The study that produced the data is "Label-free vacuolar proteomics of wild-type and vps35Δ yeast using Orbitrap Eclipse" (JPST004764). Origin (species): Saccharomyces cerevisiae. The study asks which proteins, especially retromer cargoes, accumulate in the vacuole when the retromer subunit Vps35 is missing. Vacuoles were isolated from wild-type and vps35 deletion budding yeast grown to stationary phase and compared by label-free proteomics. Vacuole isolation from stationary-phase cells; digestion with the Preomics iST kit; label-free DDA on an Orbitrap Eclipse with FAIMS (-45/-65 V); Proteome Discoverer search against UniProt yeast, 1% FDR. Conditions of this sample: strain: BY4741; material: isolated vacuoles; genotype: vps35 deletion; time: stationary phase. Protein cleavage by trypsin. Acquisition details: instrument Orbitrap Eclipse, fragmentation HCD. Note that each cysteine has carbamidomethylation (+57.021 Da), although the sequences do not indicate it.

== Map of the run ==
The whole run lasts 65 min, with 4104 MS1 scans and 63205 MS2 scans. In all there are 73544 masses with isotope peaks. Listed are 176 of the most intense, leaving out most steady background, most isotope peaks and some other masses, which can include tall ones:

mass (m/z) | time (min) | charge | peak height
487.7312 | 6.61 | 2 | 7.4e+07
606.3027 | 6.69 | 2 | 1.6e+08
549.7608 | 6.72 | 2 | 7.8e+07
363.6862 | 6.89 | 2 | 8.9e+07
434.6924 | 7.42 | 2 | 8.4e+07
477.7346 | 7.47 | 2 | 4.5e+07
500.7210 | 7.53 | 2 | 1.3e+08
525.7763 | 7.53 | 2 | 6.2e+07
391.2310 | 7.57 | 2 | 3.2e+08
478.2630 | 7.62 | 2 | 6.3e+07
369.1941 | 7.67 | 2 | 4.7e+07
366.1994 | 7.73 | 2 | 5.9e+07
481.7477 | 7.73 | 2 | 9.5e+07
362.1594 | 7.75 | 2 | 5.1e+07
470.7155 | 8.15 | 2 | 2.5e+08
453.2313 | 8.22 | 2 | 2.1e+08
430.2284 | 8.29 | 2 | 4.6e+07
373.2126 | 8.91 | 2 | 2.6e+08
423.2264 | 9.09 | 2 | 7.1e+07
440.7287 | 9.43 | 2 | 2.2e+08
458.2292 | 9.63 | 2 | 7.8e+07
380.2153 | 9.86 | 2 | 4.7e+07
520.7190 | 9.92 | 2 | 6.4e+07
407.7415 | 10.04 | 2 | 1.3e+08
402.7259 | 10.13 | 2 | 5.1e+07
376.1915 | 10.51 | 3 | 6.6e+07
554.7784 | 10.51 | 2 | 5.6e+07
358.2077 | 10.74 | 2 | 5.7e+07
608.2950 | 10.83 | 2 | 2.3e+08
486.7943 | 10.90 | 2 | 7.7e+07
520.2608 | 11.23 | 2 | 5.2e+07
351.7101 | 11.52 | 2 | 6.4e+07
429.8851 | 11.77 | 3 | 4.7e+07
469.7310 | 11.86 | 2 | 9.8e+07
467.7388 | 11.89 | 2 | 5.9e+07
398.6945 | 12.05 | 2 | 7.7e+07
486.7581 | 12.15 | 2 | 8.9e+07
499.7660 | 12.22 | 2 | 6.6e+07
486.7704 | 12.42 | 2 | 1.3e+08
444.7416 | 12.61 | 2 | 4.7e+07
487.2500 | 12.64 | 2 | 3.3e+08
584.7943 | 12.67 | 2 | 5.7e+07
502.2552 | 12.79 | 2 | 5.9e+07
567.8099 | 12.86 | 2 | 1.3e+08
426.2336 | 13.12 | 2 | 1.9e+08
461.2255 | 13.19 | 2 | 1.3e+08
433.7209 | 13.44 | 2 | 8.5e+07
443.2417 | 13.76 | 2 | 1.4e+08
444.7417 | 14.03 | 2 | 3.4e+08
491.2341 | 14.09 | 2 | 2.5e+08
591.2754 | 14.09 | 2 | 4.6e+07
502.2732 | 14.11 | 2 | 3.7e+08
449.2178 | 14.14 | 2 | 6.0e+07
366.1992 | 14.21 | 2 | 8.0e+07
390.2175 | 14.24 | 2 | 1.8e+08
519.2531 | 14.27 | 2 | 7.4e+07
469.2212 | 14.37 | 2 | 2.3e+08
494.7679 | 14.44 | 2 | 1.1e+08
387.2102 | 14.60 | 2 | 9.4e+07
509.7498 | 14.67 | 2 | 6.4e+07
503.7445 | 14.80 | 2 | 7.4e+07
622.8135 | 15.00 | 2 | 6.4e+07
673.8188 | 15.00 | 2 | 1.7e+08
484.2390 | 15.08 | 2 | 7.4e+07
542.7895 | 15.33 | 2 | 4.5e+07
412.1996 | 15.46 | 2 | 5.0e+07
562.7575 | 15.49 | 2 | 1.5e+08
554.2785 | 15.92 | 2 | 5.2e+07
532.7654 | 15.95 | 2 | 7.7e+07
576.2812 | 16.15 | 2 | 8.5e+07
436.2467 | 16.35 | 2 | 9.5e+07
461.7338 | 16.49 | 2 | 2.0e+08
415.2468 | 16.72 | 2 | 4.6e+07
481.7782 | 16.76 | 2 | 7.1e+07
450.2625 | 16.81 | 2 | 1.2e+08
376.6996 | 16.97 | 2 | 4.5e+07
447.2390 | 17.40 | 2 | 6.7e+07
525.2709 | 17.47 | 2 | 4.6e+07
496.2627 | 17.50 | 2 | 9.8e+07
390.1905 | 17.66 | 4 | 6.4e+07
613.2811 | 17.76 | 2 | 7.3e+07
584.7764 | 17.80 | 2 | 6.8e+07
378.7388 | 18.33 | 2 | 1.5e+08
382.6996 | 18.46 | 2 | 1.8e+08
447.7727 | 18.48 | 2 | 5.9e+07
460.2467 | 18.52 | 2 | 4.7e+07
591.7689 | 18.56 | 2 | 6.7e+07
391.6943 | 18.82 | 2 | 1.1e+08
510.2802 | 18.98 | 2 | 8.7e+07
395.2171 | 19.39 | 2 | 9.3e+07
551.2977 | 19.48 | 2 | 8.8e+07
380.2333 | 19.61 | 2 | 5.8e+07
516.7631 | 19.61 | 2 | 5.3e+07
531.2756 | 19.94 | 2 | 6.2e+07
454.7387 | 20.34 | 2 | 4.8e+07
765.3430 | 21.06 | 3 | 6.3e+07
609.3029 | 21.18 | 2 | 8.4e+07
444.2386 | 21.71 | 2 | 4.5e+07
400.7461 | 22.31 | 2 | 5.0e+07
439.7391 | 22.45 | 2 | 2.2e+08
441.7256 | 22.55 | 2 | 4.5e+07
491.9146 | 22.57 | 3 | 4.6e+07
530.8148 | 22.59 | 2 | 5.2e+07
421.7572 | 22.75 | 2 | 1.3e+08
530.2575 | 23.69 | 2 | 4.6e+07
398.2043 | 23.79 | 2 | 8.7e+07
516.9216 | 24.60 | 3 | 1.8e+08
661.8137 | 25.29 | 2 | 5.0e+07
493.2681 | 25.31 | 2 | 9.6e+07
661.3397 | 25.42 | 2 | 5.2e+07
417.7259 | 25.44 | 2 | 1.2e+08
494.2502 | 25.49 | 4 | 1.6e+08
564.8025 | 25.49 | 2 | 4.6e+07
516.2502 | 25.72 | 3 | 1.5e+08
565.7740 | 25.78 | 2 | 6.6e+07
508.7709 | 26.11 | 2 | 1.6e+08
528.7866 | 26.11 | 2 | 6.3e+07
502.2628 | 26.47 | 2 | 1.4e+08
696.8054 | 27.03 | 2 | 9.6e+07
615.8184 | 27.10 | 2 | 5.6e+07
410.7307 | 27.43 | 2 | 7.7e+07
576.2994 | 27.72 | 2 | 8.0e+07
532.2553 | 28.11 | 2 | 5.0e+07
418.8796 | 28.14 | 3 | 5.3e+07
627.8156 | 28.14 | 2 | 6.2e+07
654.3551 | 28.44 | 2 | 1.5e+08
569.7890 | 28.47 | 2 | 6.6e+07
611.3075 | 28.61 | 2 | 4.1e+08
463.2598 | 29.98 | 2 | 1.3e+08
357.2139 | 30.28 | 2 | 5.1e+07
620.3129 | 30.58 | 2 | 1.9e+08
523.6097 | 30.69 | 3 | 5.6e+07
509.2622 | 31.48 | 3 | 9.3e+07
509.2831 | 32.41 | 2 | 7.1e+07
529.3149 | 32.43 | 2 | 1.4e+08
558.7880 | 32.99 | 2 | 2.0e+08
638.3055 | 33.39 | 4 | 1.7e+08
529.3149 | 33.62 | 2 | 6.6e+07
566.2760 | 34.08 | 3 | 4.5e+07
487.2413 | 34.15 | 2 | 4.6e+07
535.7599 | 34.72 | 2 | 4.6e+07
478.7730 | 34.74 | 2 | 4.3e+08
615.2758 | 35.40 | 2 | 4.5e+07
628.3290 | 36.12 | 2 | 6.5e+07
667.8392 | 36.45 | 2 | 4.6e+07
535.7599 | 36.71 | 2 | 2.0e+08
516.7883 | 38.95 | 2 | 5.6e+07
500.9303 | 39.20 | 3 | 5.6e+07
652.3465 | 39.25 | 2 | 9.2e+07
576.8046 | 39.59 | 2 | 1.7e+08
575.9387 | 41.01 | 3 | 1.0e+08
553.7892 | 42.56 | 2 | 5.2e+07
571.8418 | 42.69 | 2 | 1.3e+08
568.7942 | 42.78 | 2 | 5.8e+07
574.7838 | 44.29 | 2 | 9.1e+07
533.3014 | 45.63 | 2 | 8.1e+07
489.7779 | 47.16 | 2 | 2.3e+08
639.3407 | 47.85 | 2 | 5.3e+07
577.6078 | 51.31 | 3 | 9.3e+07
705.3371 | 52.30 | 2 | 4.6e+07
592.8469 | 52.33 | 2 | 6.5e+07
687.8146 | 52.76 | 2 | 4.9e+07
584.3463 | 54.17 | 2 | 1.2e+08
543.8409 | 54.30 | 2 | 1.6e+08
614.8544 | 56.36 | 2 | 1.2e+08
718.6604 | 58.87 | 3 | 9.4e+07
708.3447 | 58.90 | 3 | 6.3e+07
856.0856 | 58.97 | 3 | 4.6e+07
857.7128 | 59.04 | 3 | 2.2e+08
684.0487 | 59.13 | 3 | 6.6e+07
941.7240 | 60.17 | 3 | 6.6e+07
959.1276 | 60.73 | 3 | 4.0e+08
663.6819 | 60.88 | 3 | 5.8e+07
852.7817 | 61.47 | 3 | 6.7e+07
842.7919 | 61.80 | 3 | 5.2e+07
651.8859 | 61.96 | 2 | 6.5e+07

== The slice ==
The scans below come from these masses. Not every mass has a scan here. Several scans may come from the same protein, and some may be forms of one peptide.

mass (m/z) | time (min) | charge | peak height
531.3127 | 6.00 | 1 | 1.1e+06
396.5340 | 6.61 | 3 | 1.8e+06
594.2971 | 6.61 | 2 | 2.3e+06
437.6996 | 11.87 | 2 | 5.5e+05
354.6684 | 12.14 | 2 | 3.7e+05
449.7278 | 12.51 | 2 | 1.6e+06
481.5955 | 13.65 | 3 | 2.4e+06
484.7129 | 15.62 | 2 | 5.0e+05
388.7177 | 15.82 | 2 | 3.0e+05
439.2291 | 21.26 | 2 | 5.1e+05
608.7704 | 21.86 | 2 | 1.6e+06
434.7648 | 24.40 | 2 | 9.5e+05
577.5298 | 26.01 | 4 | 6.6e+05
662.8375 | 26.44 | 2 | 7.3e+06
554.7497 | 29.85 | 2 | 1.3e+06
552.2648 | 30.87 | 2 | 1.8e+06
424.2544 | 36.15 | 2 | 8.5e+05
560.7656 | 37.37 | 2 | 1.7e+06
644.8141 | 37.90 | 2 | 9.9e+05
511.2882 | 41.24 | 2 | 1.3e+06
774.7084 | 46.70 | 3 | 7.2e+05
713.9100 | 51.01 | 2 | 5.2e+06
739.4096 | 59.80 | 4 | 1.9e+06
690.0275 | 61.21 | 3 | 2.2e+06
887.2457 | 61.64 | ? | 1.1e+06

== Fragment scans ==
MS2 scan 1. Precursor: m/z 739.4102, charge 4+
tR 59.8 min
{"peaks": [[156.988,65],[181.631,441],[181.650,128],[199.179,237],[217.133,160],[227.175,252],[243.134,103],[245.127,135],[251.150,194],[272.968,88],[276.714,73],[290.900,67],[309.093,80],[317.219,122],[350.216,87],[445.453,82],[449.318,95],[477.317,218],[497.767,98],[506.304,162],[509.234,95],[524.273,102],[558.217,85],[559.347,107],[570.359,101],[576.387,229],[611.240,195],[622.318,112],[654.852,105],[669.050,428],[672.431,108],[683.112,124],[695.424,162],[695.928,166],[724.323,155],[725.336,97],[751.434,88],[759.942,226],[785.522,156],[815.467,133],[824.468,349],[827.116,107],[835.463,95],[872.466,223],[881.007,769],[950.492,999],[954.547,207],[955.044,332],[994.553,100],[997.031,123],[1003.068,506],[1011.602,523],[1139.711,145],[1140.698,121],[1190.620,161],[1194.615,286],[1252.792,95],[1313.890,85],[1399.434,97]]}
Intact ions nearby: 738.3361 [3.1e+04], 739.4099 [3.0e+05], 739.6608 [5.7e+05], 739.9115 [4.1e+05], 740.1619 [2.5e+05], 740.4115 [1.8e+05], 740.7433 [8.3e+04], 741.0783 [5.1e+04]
Peptide call: ILIHVGDSDPFLEEHLKPELLLEAVK (confident, 99%)
Labelled peaks:
199.18 → a2
217.13 → internal PF-CO
227.18 → b2
243.13 → internal LE
245.13 → internal PF
251.15 → internal IH
317.22 → y3
350.22 → internal IHV
477.32 → b4
506.30 → y9++
509.23 → internal LEEH
524.27 → b10++
559.35 → y5
570.36 → y10++
576.39 → b5
669.05 → y17+++
672.43 → y6
695.42 → y12++
695.93 → y12++ isotope
751.43 → y13-NH3++
759.94 → y13++
785.52 → y7
815.47 → y14-H2O++
824.47 → y14++
835.46 → b8
872.47 → y23+++
881.01 → y15++
950.49 → b9
954.55 → y16++
955.04 → y16++ isotope
994.55 → y17-NH3++
1003.07 → y17++
1011.60 → y9
1139.71 → y10
1194.62 → b11
1252.79 → y11

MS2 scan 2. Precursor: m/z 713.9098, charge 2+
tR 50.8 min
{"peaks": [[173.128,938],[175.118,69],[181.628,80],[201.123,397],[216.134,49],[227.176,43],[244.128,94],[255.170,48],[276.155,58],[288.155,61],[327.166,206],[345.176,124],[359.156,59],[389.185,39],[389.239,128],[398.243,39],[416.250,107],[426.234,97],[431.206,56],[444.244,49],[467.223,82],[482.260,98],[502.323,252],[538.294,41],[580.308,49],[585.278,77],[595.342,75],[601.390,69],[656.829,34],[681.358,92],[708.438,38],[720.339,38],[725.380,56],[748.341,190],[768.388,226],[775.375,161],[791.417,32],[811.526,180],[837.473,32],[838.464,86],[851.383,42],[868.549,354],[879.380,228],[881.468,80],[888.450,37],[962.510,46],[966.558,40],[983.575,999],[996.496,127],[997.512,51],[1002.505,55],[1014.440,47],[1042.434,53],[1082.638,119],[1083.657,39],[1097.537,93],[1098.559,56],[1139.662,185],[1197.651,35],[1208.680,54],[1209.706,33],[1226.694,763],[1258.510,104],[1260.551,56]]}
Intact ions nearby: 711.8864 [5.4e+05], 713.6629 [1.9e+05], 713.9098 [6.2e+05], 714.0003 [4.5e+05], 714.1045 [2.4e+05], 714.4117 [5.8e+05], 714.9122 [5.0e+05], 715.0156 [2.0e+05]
Peptide call: SSGLVPDAVVLVATV (fairly confident, 90%)
Labelled peaks:
201.12 → y2-H2O
327.17 → b4-H2O
345.18 → b4
389.24 → y4
416.25 → a5
426.23 → b5-H2O
444.24 → b5
482.26 → internal PDAVV
502.32 → y5
595.34 → internal PDAVVL
601.39 → y6
983.58 → y10
1082.64 → y11
1208.68 → b13

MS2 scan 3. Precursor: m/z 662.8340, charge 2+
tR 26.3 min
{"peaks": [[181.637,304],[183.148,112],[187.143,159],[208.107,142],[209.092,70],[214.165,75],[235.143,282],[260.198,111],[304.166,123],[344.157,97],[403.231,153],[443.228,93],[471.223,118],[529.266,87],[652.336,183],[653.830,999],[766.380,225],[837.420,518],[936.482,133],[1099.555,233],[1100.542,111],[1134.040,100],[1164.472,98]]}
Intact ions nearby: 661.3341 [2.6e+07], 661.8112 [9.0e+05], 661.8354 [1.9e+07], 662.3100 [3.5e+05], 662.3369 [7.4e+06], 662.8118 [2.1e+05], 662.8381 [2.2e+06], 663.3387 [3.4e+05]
Peptide call: QPYVANGYIGSR (fairly confident, 90%)
Labelled peaks:
208.11 → b2-H2O
209.09 → b2-NH3
471.22 → b4-NH3
652.34 → y6
653.83 → parent-H2O++
766.38 → y7
837.42 → y8
936.48 → y9
1099.56 → y10

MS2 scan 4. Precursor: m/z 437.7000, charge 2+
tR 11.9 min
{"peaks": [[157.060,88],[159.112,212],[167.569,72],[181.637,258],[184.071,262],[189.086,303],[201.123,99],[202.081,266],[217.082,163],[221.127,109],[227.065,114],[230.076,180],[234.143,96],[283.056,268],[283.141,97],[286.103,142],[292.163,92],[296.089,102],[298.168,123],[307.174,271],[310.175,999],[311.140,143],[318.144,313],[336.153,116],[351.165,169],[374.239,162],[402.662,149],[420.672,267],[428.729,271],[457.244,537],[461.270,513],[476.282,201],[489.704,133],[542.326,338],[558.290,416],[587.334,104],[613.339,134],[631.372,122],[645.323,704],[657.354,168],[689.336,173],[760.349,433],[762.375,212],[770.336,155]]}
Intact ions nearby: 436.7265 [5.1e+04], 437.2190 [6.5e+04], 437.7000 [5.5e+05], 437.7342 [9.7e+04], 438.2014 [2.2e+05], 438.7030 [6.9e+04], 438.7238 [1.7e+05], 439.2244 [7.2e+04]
Peptide call: NDSTFYK (confident, 99%)
Labelled peaks:
202.08 → a2
230.08 → b2
292.16 → y2-H2O
310.18 → y2
318.14 → internal STF-H2O
336.15 → internal STF
457.24 → y3
558.29 → y4
645.32 → y5
760.35 → y6

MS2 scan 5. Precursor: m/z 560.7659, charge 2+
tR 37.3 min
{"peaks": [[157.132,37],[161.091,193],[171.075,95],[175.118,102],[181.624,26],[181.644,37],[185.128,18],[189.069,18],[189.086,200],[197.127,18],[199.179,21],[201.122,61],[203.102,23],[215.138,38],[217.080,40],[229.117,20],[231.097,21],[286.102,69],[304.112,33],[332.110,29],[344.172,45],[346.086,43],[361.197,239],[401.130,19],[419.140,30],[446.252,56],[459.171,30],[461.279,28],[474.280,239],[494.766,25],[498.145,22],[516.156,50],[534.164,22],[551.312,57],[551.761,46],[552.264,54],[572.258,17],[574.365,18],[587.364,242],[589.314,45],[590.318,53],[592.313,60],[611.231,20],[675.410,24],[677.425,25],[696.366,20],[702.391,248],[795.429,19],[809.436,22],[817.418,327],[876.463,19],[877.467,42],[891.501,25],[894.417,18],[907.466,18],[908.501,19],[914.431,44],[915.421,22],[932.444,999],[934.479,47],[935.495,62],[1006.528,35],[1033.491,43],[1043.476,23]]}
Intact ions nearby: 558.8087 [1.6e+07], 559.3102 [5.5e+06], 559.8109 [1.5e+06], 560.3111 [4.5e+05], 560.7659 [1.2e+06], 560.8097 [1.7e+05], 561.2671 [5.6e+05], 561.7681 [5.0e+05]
Peptide call: STDDDLIWR (confident, 99%)
Labelled peaks:
161.09 → a2
171.08 → b2-H2O
175.12 → y1
189.09 → b2
201.12 → internal DL-CO
217.08 → internal TD
229.12 → internal DL
286.10 → b3-H2O
304.11 → b3
332.11 → internal TDD
344.17 → y2-NH3
346.09 → internal DDD
361.20 → y2
401.13 → b4-H2O
419.14 → b4
459.17 → internal DDDL
474.28 → y3
516.16 → b5-H2O
534.16 → b5
551.76 → parent-H2O++
552.26 → parent-H2O++ isotope
587.36 → y4
702.39 → y5
817.42 → y6
914.43 → y7-H2O
915.42 → y7-NH3
932.44 → y7
1033.49 → y8

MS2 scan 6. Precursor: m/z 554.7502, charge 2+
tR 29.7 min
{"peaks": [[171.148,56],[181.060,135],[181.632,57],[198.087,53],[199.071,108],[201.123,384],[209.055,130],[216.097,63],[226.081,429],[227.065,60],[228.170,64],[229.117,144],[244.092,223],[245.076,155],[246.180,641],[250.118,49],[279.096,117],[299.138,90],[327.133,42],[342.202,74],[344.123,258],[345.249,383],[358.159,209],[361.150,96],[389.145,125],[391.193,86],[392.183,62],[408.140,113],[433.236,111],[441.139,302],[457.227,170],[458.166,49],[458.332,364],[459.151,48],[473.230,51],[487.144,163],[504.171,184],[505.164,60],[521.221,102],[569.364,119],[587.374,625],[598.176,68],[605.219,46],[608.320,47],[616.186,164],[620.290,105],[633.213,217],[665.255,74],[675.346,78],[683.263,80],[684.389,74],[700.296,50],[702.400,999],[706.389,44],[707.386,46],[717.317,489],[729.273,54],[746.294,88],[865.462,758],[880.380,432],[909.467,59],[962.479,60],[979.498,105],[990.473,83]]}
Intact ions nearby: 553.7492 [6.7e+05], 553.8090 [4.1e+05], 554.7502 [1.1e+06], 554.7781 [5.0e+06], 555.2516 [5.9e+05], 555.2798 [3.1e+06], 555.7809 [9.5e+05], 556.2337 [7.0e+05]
Peptide call: DLYYYSER (fairly confident, 85%)
Labelled peaks:
201.12 → a2
229.12 → b2
391.19 → y3
392.18 → b3
700.30 → b5-H2O
717.32 → y5
880.38 → y6
Looks chimeric with: ENYDELVVK (2+), giving b2 244.09, y2 246.18, y3 345.25, y4 458.33, y5 587.37, y6 702.40, y7 865.46

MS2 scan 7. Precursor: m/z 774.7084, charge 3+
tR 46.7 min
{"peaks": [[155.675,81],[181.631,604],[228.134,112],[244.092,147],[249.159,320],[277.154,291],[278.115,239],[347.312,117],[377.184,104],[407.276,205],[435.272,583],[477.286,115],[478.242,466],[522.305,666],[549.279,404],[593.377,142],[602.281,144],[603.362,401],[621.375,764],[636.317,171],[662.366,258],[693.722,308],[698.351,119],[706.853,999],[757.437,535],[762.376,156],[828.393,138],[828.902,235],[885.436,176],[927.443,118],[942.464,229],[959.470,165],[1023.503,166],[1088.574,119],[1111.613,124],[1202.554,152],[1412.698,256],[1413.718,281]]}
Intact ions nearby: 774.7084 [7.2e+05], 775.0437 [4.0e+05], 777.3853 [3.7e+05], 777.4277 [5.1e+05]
Peptide call: LYYNINEPLNESVHMATSAR (fairly confident, 90%)
Labelled peaks:
249.16 → a2
277.15 → b2
636.32 → y6
706.85 → y13++
762.38 → y14-H2O++
828.39 → y15++
828.90 → y15++ isotope
959.47 → y9
1023.50 → y18++
1202.55 → y11
1412.70 → y13

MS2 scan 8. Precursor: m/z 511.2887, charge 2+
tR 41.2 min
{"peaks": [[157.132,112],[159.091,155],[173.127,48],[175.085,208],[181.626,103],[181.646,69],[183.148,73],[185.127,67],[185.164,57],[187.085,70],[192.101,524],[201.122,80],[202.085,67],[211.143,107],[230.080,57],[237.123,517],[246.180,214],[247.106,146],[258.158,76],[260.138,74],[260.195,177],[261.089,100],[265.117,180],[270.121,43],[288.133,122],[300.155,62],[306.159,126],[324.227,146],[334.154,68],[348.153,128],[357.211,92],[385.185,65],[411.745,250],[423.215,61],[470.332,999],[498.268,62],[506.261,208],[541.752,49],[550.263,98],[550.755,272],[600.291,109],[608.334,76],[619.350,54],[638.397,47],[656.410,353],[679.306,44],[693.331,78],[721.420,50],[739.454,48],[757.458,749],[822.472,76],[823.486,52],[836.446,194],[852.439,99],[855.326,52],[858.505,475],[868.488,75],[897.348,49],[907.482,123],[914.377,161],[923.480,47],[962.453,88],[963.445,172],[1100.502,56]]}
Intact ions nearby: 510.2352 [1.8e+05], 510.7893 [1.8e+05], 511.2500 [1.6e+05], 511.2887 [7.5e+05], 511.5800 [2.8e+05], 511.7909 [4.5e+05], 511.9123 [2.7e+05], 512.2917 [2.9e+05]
Peptide call: YTTWPIIK (confident, 99%)
Labelled peaks:
159.09 → W immonium
183.15 → internal PI-CO
211.14 → internal PI
237.12 → a2
247.11 → b2-H2O
260.14 → internal TW-CO
260.20 → y2
265.12 → b2
270.12 → internal TW-H2O
288.13 → internal TW
324.23 → internal PII
348.15 → b3-H2O
385.19 → internal TWP
470.33 → y4
498.27 → internal TWPI
656.41 → y5
739.45 → y6-H2O
757.46 → y6
858.51 → y7
Looks chimeric with: LADIFNVTK (2+), giving b2 185.13, b3 300.16, y5 608.33, y6 721.42, y7 836.45, y8 907.48

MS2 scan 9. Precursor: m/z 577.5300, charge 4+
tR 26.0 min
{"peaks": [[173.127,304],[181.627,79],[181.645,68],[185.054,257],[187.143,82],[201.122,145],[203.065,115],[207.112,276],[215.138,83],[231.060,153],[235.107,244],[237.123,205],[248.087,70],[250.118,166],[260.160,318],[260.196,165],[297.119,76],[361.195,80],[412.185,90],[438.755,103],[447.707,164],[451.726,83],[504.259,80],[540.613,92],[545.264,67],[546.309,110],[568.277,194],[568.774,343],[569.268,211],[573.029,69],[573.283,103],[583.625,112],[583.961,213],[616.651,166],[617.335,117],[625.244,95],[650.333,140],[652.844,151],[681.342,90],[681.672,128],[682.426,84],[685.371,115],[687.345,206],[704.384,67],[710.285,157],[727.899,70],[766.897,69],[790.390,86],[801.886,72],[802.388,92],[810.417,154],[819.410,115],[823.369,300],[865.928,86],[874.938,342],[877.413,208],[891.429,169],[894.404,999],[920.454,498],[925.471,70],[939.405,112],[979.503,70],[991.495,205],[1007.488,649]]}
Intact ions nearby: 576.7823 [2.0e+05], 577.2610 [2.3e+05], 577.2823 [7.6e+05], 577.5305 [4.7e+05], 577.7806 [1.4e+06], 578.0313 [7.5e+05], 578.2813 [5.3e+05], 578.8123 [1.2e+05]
Peptide call: DDQTVESYHIQDGHSVHLVK (fairly confident, 90%)
Labelled peaks:
203.07 → a2
231.06 → b2
438.76 → y8++
540.61 → y14+++
573.03 → parent-H2O++++
573.28 → parent-H2O++++ isotope
583.63 → y15+++
583.96 → y15+++ isotope
616.65 → y16+++
650.33 → y17+++
682.43 → y6
685.37 → y12++
766.90 → y13++
810.42 → y14++
865.93 → y15-H2O++
874.94 → y15++

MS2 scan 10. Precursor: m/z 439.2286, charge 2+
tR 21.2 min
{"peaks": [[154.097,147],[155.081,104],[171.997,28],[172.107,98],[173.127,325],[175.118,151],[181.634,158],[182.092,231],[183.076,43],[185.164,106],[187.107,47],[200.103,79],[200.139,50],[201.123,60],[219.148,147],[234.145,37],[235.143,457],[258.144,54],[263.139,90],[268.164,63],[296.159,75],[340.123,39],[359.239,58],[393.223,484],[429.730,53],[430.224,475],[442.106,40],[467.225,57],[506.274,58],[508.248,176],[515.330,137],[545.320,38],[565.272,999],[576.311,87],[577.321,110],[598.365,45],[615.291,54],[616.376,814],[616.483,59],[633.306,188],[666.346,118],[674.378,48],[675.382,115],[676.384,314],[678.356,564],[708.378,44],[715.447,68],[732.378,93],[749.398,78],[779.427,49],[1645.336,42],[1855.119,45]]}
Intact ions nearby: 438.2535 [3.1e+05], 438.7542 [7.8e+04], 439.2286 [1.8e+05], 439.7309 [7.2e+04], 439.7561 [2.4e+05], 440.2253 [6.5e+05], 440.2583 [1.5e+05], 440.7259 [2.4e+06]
Peptide call: QAIGDAFR (confident, 99%)
Labelled peaks:
172.11 → a2
175.12 → y1
182.09 → b2-H2O
183.08 → b2-NH3
200.10 → b2
296.16 → b3-NH3
393.22 → y3
430.22 → parent-H2O++
467.23 → b5-H2O
508.25 → y4
565.27 → y5
678.36 → y6
749.40 → y7

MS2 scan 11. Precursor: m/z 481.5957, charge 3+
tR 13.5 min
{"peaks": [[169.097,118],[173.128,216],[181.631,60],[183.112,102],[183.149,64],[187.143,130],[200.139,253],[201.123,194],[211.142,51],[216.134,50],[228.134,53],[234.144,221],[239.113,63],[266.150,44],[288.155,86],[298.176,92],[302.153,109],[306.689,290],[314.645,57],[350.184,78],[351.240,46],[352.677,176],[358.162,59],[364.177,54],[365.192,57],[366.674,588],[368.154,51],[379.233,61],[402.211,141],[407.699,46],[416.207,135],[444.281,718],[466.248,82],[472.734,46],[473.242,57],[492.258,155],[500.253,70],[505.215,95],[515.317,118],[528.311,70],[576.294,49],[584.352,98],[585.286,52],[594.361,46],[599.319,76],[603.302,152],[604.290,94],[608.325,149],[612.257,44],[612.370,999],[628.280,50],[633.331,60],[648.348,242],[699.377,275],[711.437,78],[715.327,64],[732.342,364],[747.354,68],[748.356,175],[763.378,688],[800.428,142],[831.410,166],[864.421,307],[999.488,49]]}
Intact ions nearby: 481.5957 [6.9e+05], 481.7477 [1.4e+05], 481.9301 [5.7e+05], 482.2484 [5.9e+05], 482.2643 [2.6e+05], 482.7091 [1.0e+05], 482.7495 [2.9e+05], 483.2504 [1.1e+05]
Peptide call: NLHTHEVPAPISK (confident, 99%)
Labelled peaks:
169.10 → internal PA
173.13 → internal IS-CO
183.11 → internal IS-H2O
183.15 → internal PI-CO
200.14 → a2
201.12 → internal IS
211.14 → internal PI
216.13 → y2-H2O
228.13 → b2
234.14 → y2
239.11 → internal HT
266.15 → internal PAP
298.18 → y6-NH3++
302.15 → b5++
306.69 → y6++
358.16 → b6-NH3++
365.19 → b3
366.67 → b6++
368.15 → internal THE
379.23 → internal PAPI
407.70 → b7-NH3++
416.21 → b7++
444.28 → y4
500.25 → b9++
505.22 → internal HTHE
515.32 → y5
585.29 → b5-H2O
594.36 → y6-H2O
599.32 → y11-H2O++
603.30 → b5
608.33 → y11++
612.37 → y6
711.44 → y7
732.34 → b6
831.41 → b7

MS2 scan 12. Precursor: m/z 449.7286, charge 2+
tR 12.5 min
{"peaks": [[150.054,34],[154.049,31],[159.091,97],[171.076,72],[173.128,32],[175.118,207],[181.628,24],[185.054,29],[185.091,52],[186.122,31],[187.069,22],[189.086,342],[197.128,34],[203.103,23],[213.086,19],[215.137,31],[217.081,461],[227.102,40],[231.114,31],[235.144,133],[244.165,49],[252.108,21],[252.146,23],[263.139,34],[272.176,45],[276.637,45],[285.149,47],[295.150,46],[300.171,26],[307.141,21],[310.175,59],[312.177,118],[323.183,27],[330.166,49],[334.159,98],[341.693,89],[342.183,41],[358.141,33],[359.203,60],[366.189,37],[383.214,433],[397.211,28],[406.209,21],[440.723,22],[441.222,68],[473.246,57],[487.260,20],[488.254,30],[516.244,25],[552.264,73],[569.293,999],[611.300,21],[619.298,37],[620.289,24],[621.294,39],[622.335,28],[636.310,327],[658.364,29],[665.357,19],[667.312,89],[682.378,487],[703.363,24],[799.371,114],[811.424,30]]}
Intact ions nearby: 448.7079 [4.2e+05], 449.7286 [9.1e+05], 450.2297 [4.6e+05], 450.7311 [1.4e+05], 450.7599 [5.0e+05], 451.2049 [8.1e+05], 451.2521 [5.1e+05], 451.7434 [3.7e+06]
Peptide call: SEIWAHR (confident, 99%)
Labelled peaks:
159.09 → W immonium
175.12 → y1
189.09 → a2
217.08 → b2
272.18 → internal IW-CO
276.64 → y4-NH3++
285.15 → y4++
295.15 → y2-NH3
300.17 → internal IW
312.18 → y2
330.17 → b3
341.69 → y5++
366.19 → y3-NH3
383.21 → y3
397.21 → y6-H2O++
406.21 → y6++
440.72 → parent-H2O++
516.24 → b4
552.26 → y4-NH3
569.29 → y4
665.36 → y5-NH3
682.38 → y5
811.42 → y6

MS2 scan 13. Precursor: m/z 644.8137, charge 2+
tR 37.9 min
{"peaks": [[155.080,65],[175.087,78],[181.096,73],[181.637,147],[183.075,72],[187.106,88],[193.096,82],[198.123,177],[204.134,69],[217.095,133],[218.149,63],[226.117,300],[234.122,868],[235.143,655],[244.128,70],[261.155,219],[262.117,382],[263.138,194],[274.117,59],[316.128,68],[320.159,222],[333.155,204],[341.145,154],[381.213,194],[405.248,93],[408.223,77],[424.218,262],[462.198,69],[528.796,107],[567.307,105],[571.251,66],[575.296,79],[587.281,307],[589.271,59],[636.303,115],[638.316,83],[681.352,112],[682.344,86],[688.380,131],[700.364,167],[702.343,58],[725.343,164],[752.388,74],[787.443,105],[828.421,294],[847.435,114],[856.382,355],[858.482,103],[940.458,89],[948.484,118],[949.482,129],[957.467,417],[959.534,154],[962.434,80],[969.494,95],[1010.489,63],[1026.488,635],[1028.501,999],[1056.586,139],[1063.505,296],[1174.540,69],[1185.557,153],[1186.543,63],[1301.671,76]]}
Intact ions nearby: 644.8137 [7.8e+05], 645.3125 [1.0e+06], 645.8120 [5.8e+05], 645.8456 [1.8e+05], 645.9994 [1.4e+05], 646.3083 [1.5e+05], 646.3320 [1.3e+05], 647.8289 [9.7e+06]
Peptide call: YVGIMSTEFNK (confident, 99%)
Labelled peaks:
235.14 → a2
244.13 → y2-NH3
261.16 → y2
263.14 → b2
320.16 → b3
408.22 → y3
636.30 → parent-NH3++
638.32 → y5
725.34 → y6
856.38 → y7
1026.49 → y9

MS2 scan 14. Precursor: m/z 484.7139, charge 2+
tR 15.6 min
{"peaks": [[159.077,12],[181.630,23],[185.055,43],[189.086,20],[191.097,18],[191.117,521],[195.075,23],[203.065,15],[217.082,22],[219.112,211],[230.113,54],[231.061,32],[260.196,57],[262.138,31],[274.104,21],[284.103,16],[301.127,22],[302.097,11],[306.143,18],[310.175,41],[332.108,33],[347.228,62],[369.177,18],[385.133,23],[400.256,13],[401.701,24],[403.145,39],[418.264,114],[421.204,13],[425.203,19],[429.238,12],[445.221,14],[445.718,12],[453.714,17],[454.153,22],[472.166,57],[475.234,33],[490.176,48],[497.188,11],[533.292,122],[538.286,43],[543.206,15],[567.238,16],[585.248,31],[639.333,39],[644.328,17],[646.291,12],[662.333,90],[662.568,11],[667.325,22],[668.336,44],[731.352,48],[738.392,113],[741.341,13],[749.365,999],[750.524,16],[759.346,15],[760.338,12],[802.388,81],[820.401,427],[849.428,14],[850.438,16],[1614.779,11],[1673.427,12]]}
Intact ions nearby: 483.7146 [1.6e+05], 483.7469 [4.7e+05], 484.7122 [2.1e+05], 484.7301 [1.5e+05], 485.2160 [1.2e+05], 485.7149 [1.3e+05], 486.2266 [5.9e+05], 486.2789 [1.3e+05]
Peptide call: DDAELYDK (fairly confident, 90%)
Labelled peaks:
203.07 → a2
231.06 → b2
262.14 → y2
274.10 → a3
302.10 → b3
425.20 → y3
538.29 → y4
667.33 → y5
Looks chimeric with: FASEDASIK (2+), giving b2 219.11, y2 260.20, b3 306.14, y3 347.23, y4 418.26, y5 533.29, y6 662.33, y7 749.37, y8 820.40

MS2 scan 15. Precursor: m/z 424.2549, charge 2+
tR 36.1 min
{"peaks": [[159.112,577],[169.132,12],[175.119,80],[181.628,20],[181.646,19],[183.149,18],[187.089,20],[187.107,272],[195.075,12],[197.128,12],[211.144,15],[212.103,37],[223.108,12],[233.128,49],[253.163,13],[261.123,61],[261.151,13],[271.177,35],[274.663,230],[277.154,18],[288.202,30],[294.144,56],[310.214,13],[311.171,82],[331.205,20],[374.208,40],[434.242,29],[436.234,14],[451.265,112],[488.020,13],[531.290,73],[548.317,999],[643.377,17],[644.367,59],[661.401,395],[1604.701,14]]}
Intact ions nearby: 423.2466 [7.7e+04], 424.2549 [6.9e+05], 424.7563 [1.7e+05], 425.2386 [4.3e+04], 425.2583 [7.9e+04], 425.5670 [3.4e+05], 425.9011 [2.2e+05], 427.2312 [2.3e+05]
Peptide call: SVLPYLR (confident, 99%)
Labelled peaks:
159.11 → a2
175.12 → y1
183.15 → internal LP-CO
187.11 → b2
211.14 → internal LP
233.13 → internal PY-CO
261.12 → internal PY
271.18 → y2-NH3
274.66 → y4++
277.15 → internal YL
288.20 → y2
310.21 → internal VLP
331.21 → y5++
374.21 → internal LPY
434.24 → y3-NH3
451.27 → y3
531.29 → y4-NH3
548.32 → y4
661.40 → y5

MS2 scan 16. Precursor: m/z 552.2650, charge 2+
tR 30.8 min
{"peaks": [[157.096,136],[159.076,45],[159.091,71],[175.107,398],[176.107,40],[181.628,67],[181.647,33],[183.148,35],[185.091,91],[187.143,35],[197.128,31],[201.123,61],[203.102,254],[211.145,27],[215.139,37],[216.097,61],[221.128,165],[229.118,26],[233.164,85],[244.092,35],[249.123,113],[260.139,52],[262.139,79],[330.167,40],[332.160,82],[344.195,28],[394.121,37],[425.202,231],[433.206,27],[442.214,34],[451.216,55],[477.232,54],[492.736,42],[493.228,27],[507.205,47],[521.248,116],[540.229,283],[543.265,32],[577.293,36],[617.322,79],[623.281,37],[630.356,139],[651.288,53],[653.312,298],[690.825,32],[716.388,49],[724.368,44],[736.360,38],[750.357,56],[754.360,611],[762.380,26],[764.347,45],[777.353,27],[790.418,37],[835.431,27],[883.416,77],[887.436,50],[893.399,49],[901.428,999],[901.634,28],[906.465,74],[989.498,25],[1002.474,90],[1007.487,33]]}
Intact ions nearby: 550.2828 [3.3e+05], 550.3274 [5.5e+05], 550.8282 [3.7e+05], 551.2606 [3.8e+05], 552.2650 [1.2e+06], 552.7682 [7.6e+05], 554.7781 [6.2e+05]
Peptide call: TTFTIDYDK (confident, 99%)
Labelled peaks:
175.11 → a2
185.09 → b2-H2O
187.14 → internal TI-CO
197.13 → internal TI-H2O
201.12 → internal ID-CO
203.10 → b2
215.14 → internal TI
221.13 → internal TF-CO
229.12 → internal ID
249.12 → internal TF
262.14 → y2
330.17 → internal TID
332.16 → b3-H2O
394.12 → internal DYD
425.20 → y3
433.21 → b4-H2O
442.21 → y7-H2O++
451.22 → b4
477.23 → internal FTID
492.74 → y8-H2O++
493.23 → y8-NH3++
507.21 → internal IDYD
540.23 → y4
653.31 → y5
754.36 → y6
883.42 → y7-H2O
901.43 → y7
1002.47 → y8

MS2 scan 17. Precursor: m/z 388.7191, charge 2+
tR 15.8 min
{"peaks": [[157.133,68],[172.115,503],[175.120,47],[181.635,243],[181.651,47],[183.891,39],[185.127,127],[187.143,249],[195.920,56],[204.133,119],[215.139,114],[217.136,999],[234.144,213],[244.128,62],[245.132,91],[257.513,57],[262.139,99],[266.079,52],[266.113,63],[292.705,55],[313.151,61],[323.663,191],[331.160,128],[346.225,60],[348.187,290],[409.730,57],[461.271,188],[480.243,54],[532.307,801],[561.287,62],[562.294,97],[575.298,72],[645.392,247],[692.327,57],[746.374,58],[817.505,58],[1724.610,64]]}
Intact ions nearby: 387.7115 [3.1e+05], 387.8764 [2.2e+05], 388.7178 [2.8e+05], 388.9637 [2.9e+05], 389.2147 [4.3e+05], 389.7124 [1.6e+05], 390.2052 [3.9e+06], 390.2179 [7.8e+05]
Peptide call: MIALNSK (confident, 99%)
Labelled peaks:
157.13 → internal IA-CO
185.13 → internal IA
217.14 → a2
234.14 → y2
245.13 → b2
331.16 → y3-NH3
348.19 → y3
461.27 → y4
532.31 → y5
645.39 → y6

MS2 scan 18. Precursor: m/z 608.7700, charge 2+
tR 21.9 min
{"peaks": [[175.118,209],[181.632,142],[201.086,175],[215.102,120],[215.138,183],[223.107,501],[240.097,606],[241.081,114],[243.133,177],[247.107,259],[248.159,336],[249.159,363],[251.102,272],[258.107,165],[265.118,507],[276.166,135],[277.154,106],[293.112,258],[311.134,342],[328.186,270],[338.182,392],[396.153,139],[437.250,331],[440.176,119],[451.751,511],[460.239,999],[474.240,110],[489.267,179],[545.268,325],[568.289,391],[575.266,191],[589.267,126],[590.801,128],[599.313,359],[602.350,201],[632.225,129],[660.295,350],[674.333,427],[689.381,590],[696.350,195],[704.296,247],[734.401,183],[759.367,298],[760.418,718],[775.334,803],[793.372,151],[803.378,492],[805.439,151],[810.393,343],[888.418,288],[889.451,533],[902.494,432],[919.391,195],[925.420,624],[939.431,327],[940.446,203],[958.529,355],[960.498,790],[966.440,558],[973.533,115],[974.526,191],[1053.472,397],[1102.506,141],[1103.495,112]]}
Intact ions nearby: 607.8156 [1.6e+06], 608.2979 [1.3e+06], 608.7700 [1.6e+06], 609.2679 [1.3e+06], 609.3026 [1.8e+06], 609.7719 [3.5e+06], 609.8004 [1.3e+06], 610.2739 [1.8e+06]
Peptide call: YSYEVDPDTK (confident, 99%)
Labelled peaks:
223.11 → a2
248.16 → y2
251.10 → b2
396.15 → b3-H2O
460.24 → y4
575.27 → y5
674.33 → y6
803.38 → y7
966.44 → y8
1053.47 → y9
Looks chimeric with: EQAEASIDNLK (2+), giving b2 258.11, y4 489.27, y5 602.35, y6 689.38, y7 760.42, y9 960.50

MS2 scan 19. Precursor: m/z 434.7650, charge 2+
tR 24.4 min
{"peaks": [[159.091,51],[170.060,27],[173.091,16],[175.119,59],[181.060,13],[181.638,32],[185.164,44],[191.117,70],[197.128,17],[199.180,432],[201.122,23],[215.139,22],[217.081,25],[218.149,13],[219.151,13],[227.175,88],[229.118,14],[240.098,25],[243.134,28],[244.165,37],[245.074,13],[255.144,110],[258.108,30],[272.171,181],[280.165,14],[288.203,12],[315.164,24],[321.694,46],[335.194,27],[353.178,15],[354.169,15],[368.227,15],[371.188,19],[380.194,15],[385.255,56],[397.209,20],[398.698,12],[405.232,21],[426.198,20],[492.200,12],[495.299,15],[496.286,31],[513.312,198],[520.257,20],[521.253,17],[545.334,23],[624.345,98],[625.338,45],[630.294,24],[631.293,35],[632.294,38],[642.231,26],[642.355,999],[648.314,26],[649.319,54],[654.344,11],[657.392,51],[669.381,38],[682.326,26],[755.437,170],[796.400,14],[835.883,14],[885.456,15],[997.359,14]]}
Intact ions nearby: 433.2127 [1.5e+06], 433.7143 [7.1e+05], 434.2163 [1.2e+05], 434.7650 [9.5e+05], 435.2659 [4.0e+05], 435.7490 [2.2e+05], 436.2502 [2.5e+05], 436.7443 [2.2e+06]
Peptide call: LIEQIPR (confident, 99%)
Labelled peaks:
175.12 → y1
199.18 → a2
215.14 → internal IE-CO
227.18 → b2
240.10 → internal EQ-H2O
243.13 → internal IE
255.14 → y2-NH3
258.11 → internal EQ
272.17 → y2
353.18 → internal IEQ-H2O
368.23 → y3-NH3
371.19 → internal IEQ
385.26 → y3
495.30 → y4-H2O
496.29 → y4-NH3
513.31 → y4
624.35 → y5-H2O
642.36 → y5
755.44 → y6

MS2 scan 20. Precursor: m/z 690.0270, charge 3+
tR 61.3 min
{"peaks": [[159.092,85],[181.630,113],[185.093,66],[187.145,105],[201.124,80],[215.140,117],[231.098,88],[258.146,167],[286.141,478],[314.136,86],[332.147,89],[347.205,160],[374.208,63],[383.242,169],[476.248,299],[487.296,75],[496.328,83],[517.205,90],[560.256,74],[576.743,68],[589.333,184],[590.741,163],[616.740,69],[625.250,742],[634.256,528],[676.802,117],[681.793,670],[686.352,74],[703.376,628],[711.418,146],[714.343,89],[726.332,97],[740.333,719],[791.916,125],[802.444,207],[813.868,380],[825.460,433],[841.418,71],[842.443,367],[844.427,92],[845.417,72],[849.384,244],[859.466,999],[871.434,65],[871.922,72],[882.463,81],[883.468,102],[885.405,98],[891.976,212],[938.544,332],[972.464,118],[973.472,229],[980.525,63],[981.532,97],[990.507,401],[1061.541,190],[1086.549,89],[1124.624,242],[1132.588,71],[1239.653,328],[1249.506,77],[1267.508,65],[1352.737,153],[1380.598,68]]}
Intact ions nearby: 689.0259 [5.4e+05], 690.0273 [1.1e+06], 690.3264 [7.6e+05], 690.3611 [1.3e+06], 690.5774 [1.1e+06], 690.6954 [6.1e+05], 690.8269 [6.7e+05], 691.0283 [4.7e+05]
Peptide call: DGIVTTELDWLNSQIHVK (confident, 99%)
Labelled peaks:
159.09 → W immonium
258.15 → a3
286.14 → b3
314.14 → internal TTE-H2O
332.15 → internal TTE
347.21 → y6-H2O++
383.24 → y3
496.33 → y4
711.42 → y6
791.92 → y13++
825.46 → y7
842.44 → y14++
883.47 → y15-NH3++
891.98 → y15++
938.54 → y8
1124.62 → y9
1239.65 → y10
1352.74 → y11
Looks chimeric with: DVHDGHEENFSIVFAAMGVNLETAR (4+), giving y4 476.25, y5 589.33, y6 703.38, y7 802.44, y8 859.47, y9 990.51, y10 1061.54, y11 1132.59, b11 1267.51

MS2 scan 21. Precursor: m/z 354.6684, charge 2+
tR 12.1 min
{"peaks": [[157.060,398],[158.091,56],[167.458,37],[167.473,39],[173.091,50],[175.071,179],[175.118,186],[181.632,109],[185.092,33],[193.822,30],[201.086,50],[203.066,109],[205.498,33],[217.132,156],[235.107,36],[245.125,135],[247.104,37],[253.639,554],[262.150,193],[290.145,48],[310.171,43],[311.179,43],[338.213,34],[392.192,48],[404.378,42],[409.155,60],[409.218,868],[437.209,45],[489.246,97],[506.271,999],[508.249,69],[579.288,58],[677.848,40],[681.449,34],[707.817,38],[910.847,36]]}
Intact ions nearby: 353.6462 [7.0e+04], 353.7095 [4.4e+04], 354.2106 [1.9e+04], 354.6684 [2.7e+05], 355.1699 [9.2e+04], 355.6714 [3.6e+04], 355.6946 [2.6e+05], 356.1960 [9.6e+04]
Peptide call: unassigned

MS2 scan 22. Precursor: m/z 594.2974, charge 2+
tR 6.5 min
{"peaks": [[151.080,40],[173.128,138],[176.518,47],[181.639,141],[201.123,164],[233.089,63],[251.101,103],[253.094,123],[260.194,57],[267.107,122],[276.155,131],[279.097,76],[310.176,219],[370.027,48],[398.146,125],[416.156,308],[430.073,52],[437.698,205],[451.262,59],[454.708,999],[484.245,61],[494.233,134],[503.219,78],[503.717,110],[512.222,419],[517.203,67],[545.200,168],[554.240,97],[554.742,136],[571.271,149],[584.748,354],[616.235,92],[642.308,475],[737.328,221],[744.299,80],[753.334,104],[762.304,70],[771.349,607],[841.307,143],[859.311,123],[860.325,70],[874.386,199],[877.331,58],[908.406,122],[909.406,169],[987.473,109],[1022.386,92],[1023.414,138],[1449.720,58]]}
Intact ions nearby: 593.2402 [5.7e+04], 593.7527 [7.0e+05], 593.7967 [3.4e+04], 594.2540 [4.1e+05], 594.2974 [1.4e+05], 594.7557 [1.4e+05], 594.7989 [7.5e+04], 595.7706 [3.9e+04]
Peptide call: TVLHSTGTDEK (fairly confident, 90%)
Labelled peaks:
173.13 → a2
201.12 → b2
276.16 → y2
437.70 → y8++
451.26 → b4
494.23 → y9++
737.33 → y7
874.39 → y8
987.47 → y9
Looks chimeric with: YDHEASSSYK (2+), giving b2 279.10, y2 310.18, b3 416.16, b4 545.20, y5 571.27, b5 616.24, y6 642.31, y7 771.35, b8 877.33, y8 908.41

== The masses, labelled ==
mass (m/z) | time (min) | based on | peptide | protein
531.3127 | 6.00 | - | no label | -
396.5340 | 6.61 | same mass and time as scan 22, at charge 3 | TVLHSTGTDEK | ATH1
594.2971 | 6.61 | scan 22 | TVLHSTGTDEK | ATH1
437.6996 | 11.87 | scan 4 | NDSTFYK | MIS1
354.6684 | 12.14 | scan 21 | no label | -
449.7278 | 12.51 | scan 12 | SEIWAHR | ATH1
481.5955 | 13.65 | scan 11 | NLHTHEVPAPISK | PMT3
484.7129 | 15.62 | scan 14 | DDAELYDK | PMT3
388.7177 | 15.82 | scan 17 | MIALNSK | ATH1
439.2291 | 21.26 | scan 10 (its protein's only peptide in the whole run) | QAIGDAFR | PEX22 (rests on one peptide)
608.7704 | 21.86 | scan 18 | YSYEVDPDTK | ATH1
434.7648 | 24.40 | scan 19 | LIEQIPR | ATH1
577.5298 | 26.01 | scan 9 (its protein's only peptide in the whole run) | DDQTVESYHIQDGHSVHLVK | DSK2 (rests on one peptide)
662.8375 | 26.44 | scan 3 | QPYVANGYIGSR | ATH1
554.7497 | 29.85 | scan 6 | DLYYYSER | ATH1
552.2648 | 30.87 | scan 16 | TTFTIDYDK | ATH1
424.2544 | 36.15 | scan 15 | SVLPYLR | ATH1
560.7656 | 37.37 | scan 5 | STDDDLIWR | PMT3
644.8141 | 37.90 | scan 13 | YVGIMSTEFNK | ATH1
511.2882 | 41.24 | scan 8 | YTTWPIIK | ATH1
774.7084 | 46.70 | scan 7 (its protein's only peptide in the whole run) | LYYNINEPLNESVHMATSAR | ATG20 (rests on one peptide)
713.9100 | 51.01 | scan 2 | SSGLVPDAVVLVATV | MIS1
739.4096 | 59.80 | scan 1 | ILIHVGDSDPFLEEHLKPELLLEAVK | YJL068C
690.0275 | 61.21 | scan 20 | DGIVTTELDWLNSQIHVK | ATH1
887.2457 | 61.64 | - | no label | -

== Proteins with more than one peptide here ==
- Scans 2 and 4: 2 peptides of C-1-tetrahydrofolate synthase, mitochondrial (MIS1, P09440). These scans cover residues 500-506 and 728-742 of its 975 residues.
- Scans 3, 6, 8, 12, 13, 15, 16, 17, 18, 19, 20 and 22: 12 peptides of Periplasmic acid trehalase ATH1 (ATH1, P48016). These scans cover residues 146-157, 264-288, 330-340, 407-417, 432-438, 608-615, 737-744, 778-784, 830-839, 1112-1118 and 1159-1167 of its 1211 residues.
- Scans 5, 11 and 14: 3 peptides of Dolichyl-phosphate-mannose--protein mannosyltransferase 3 (PMT3, P47190). These scans cover residues 13-21, 38-45 and 420-432 of its 753 residues.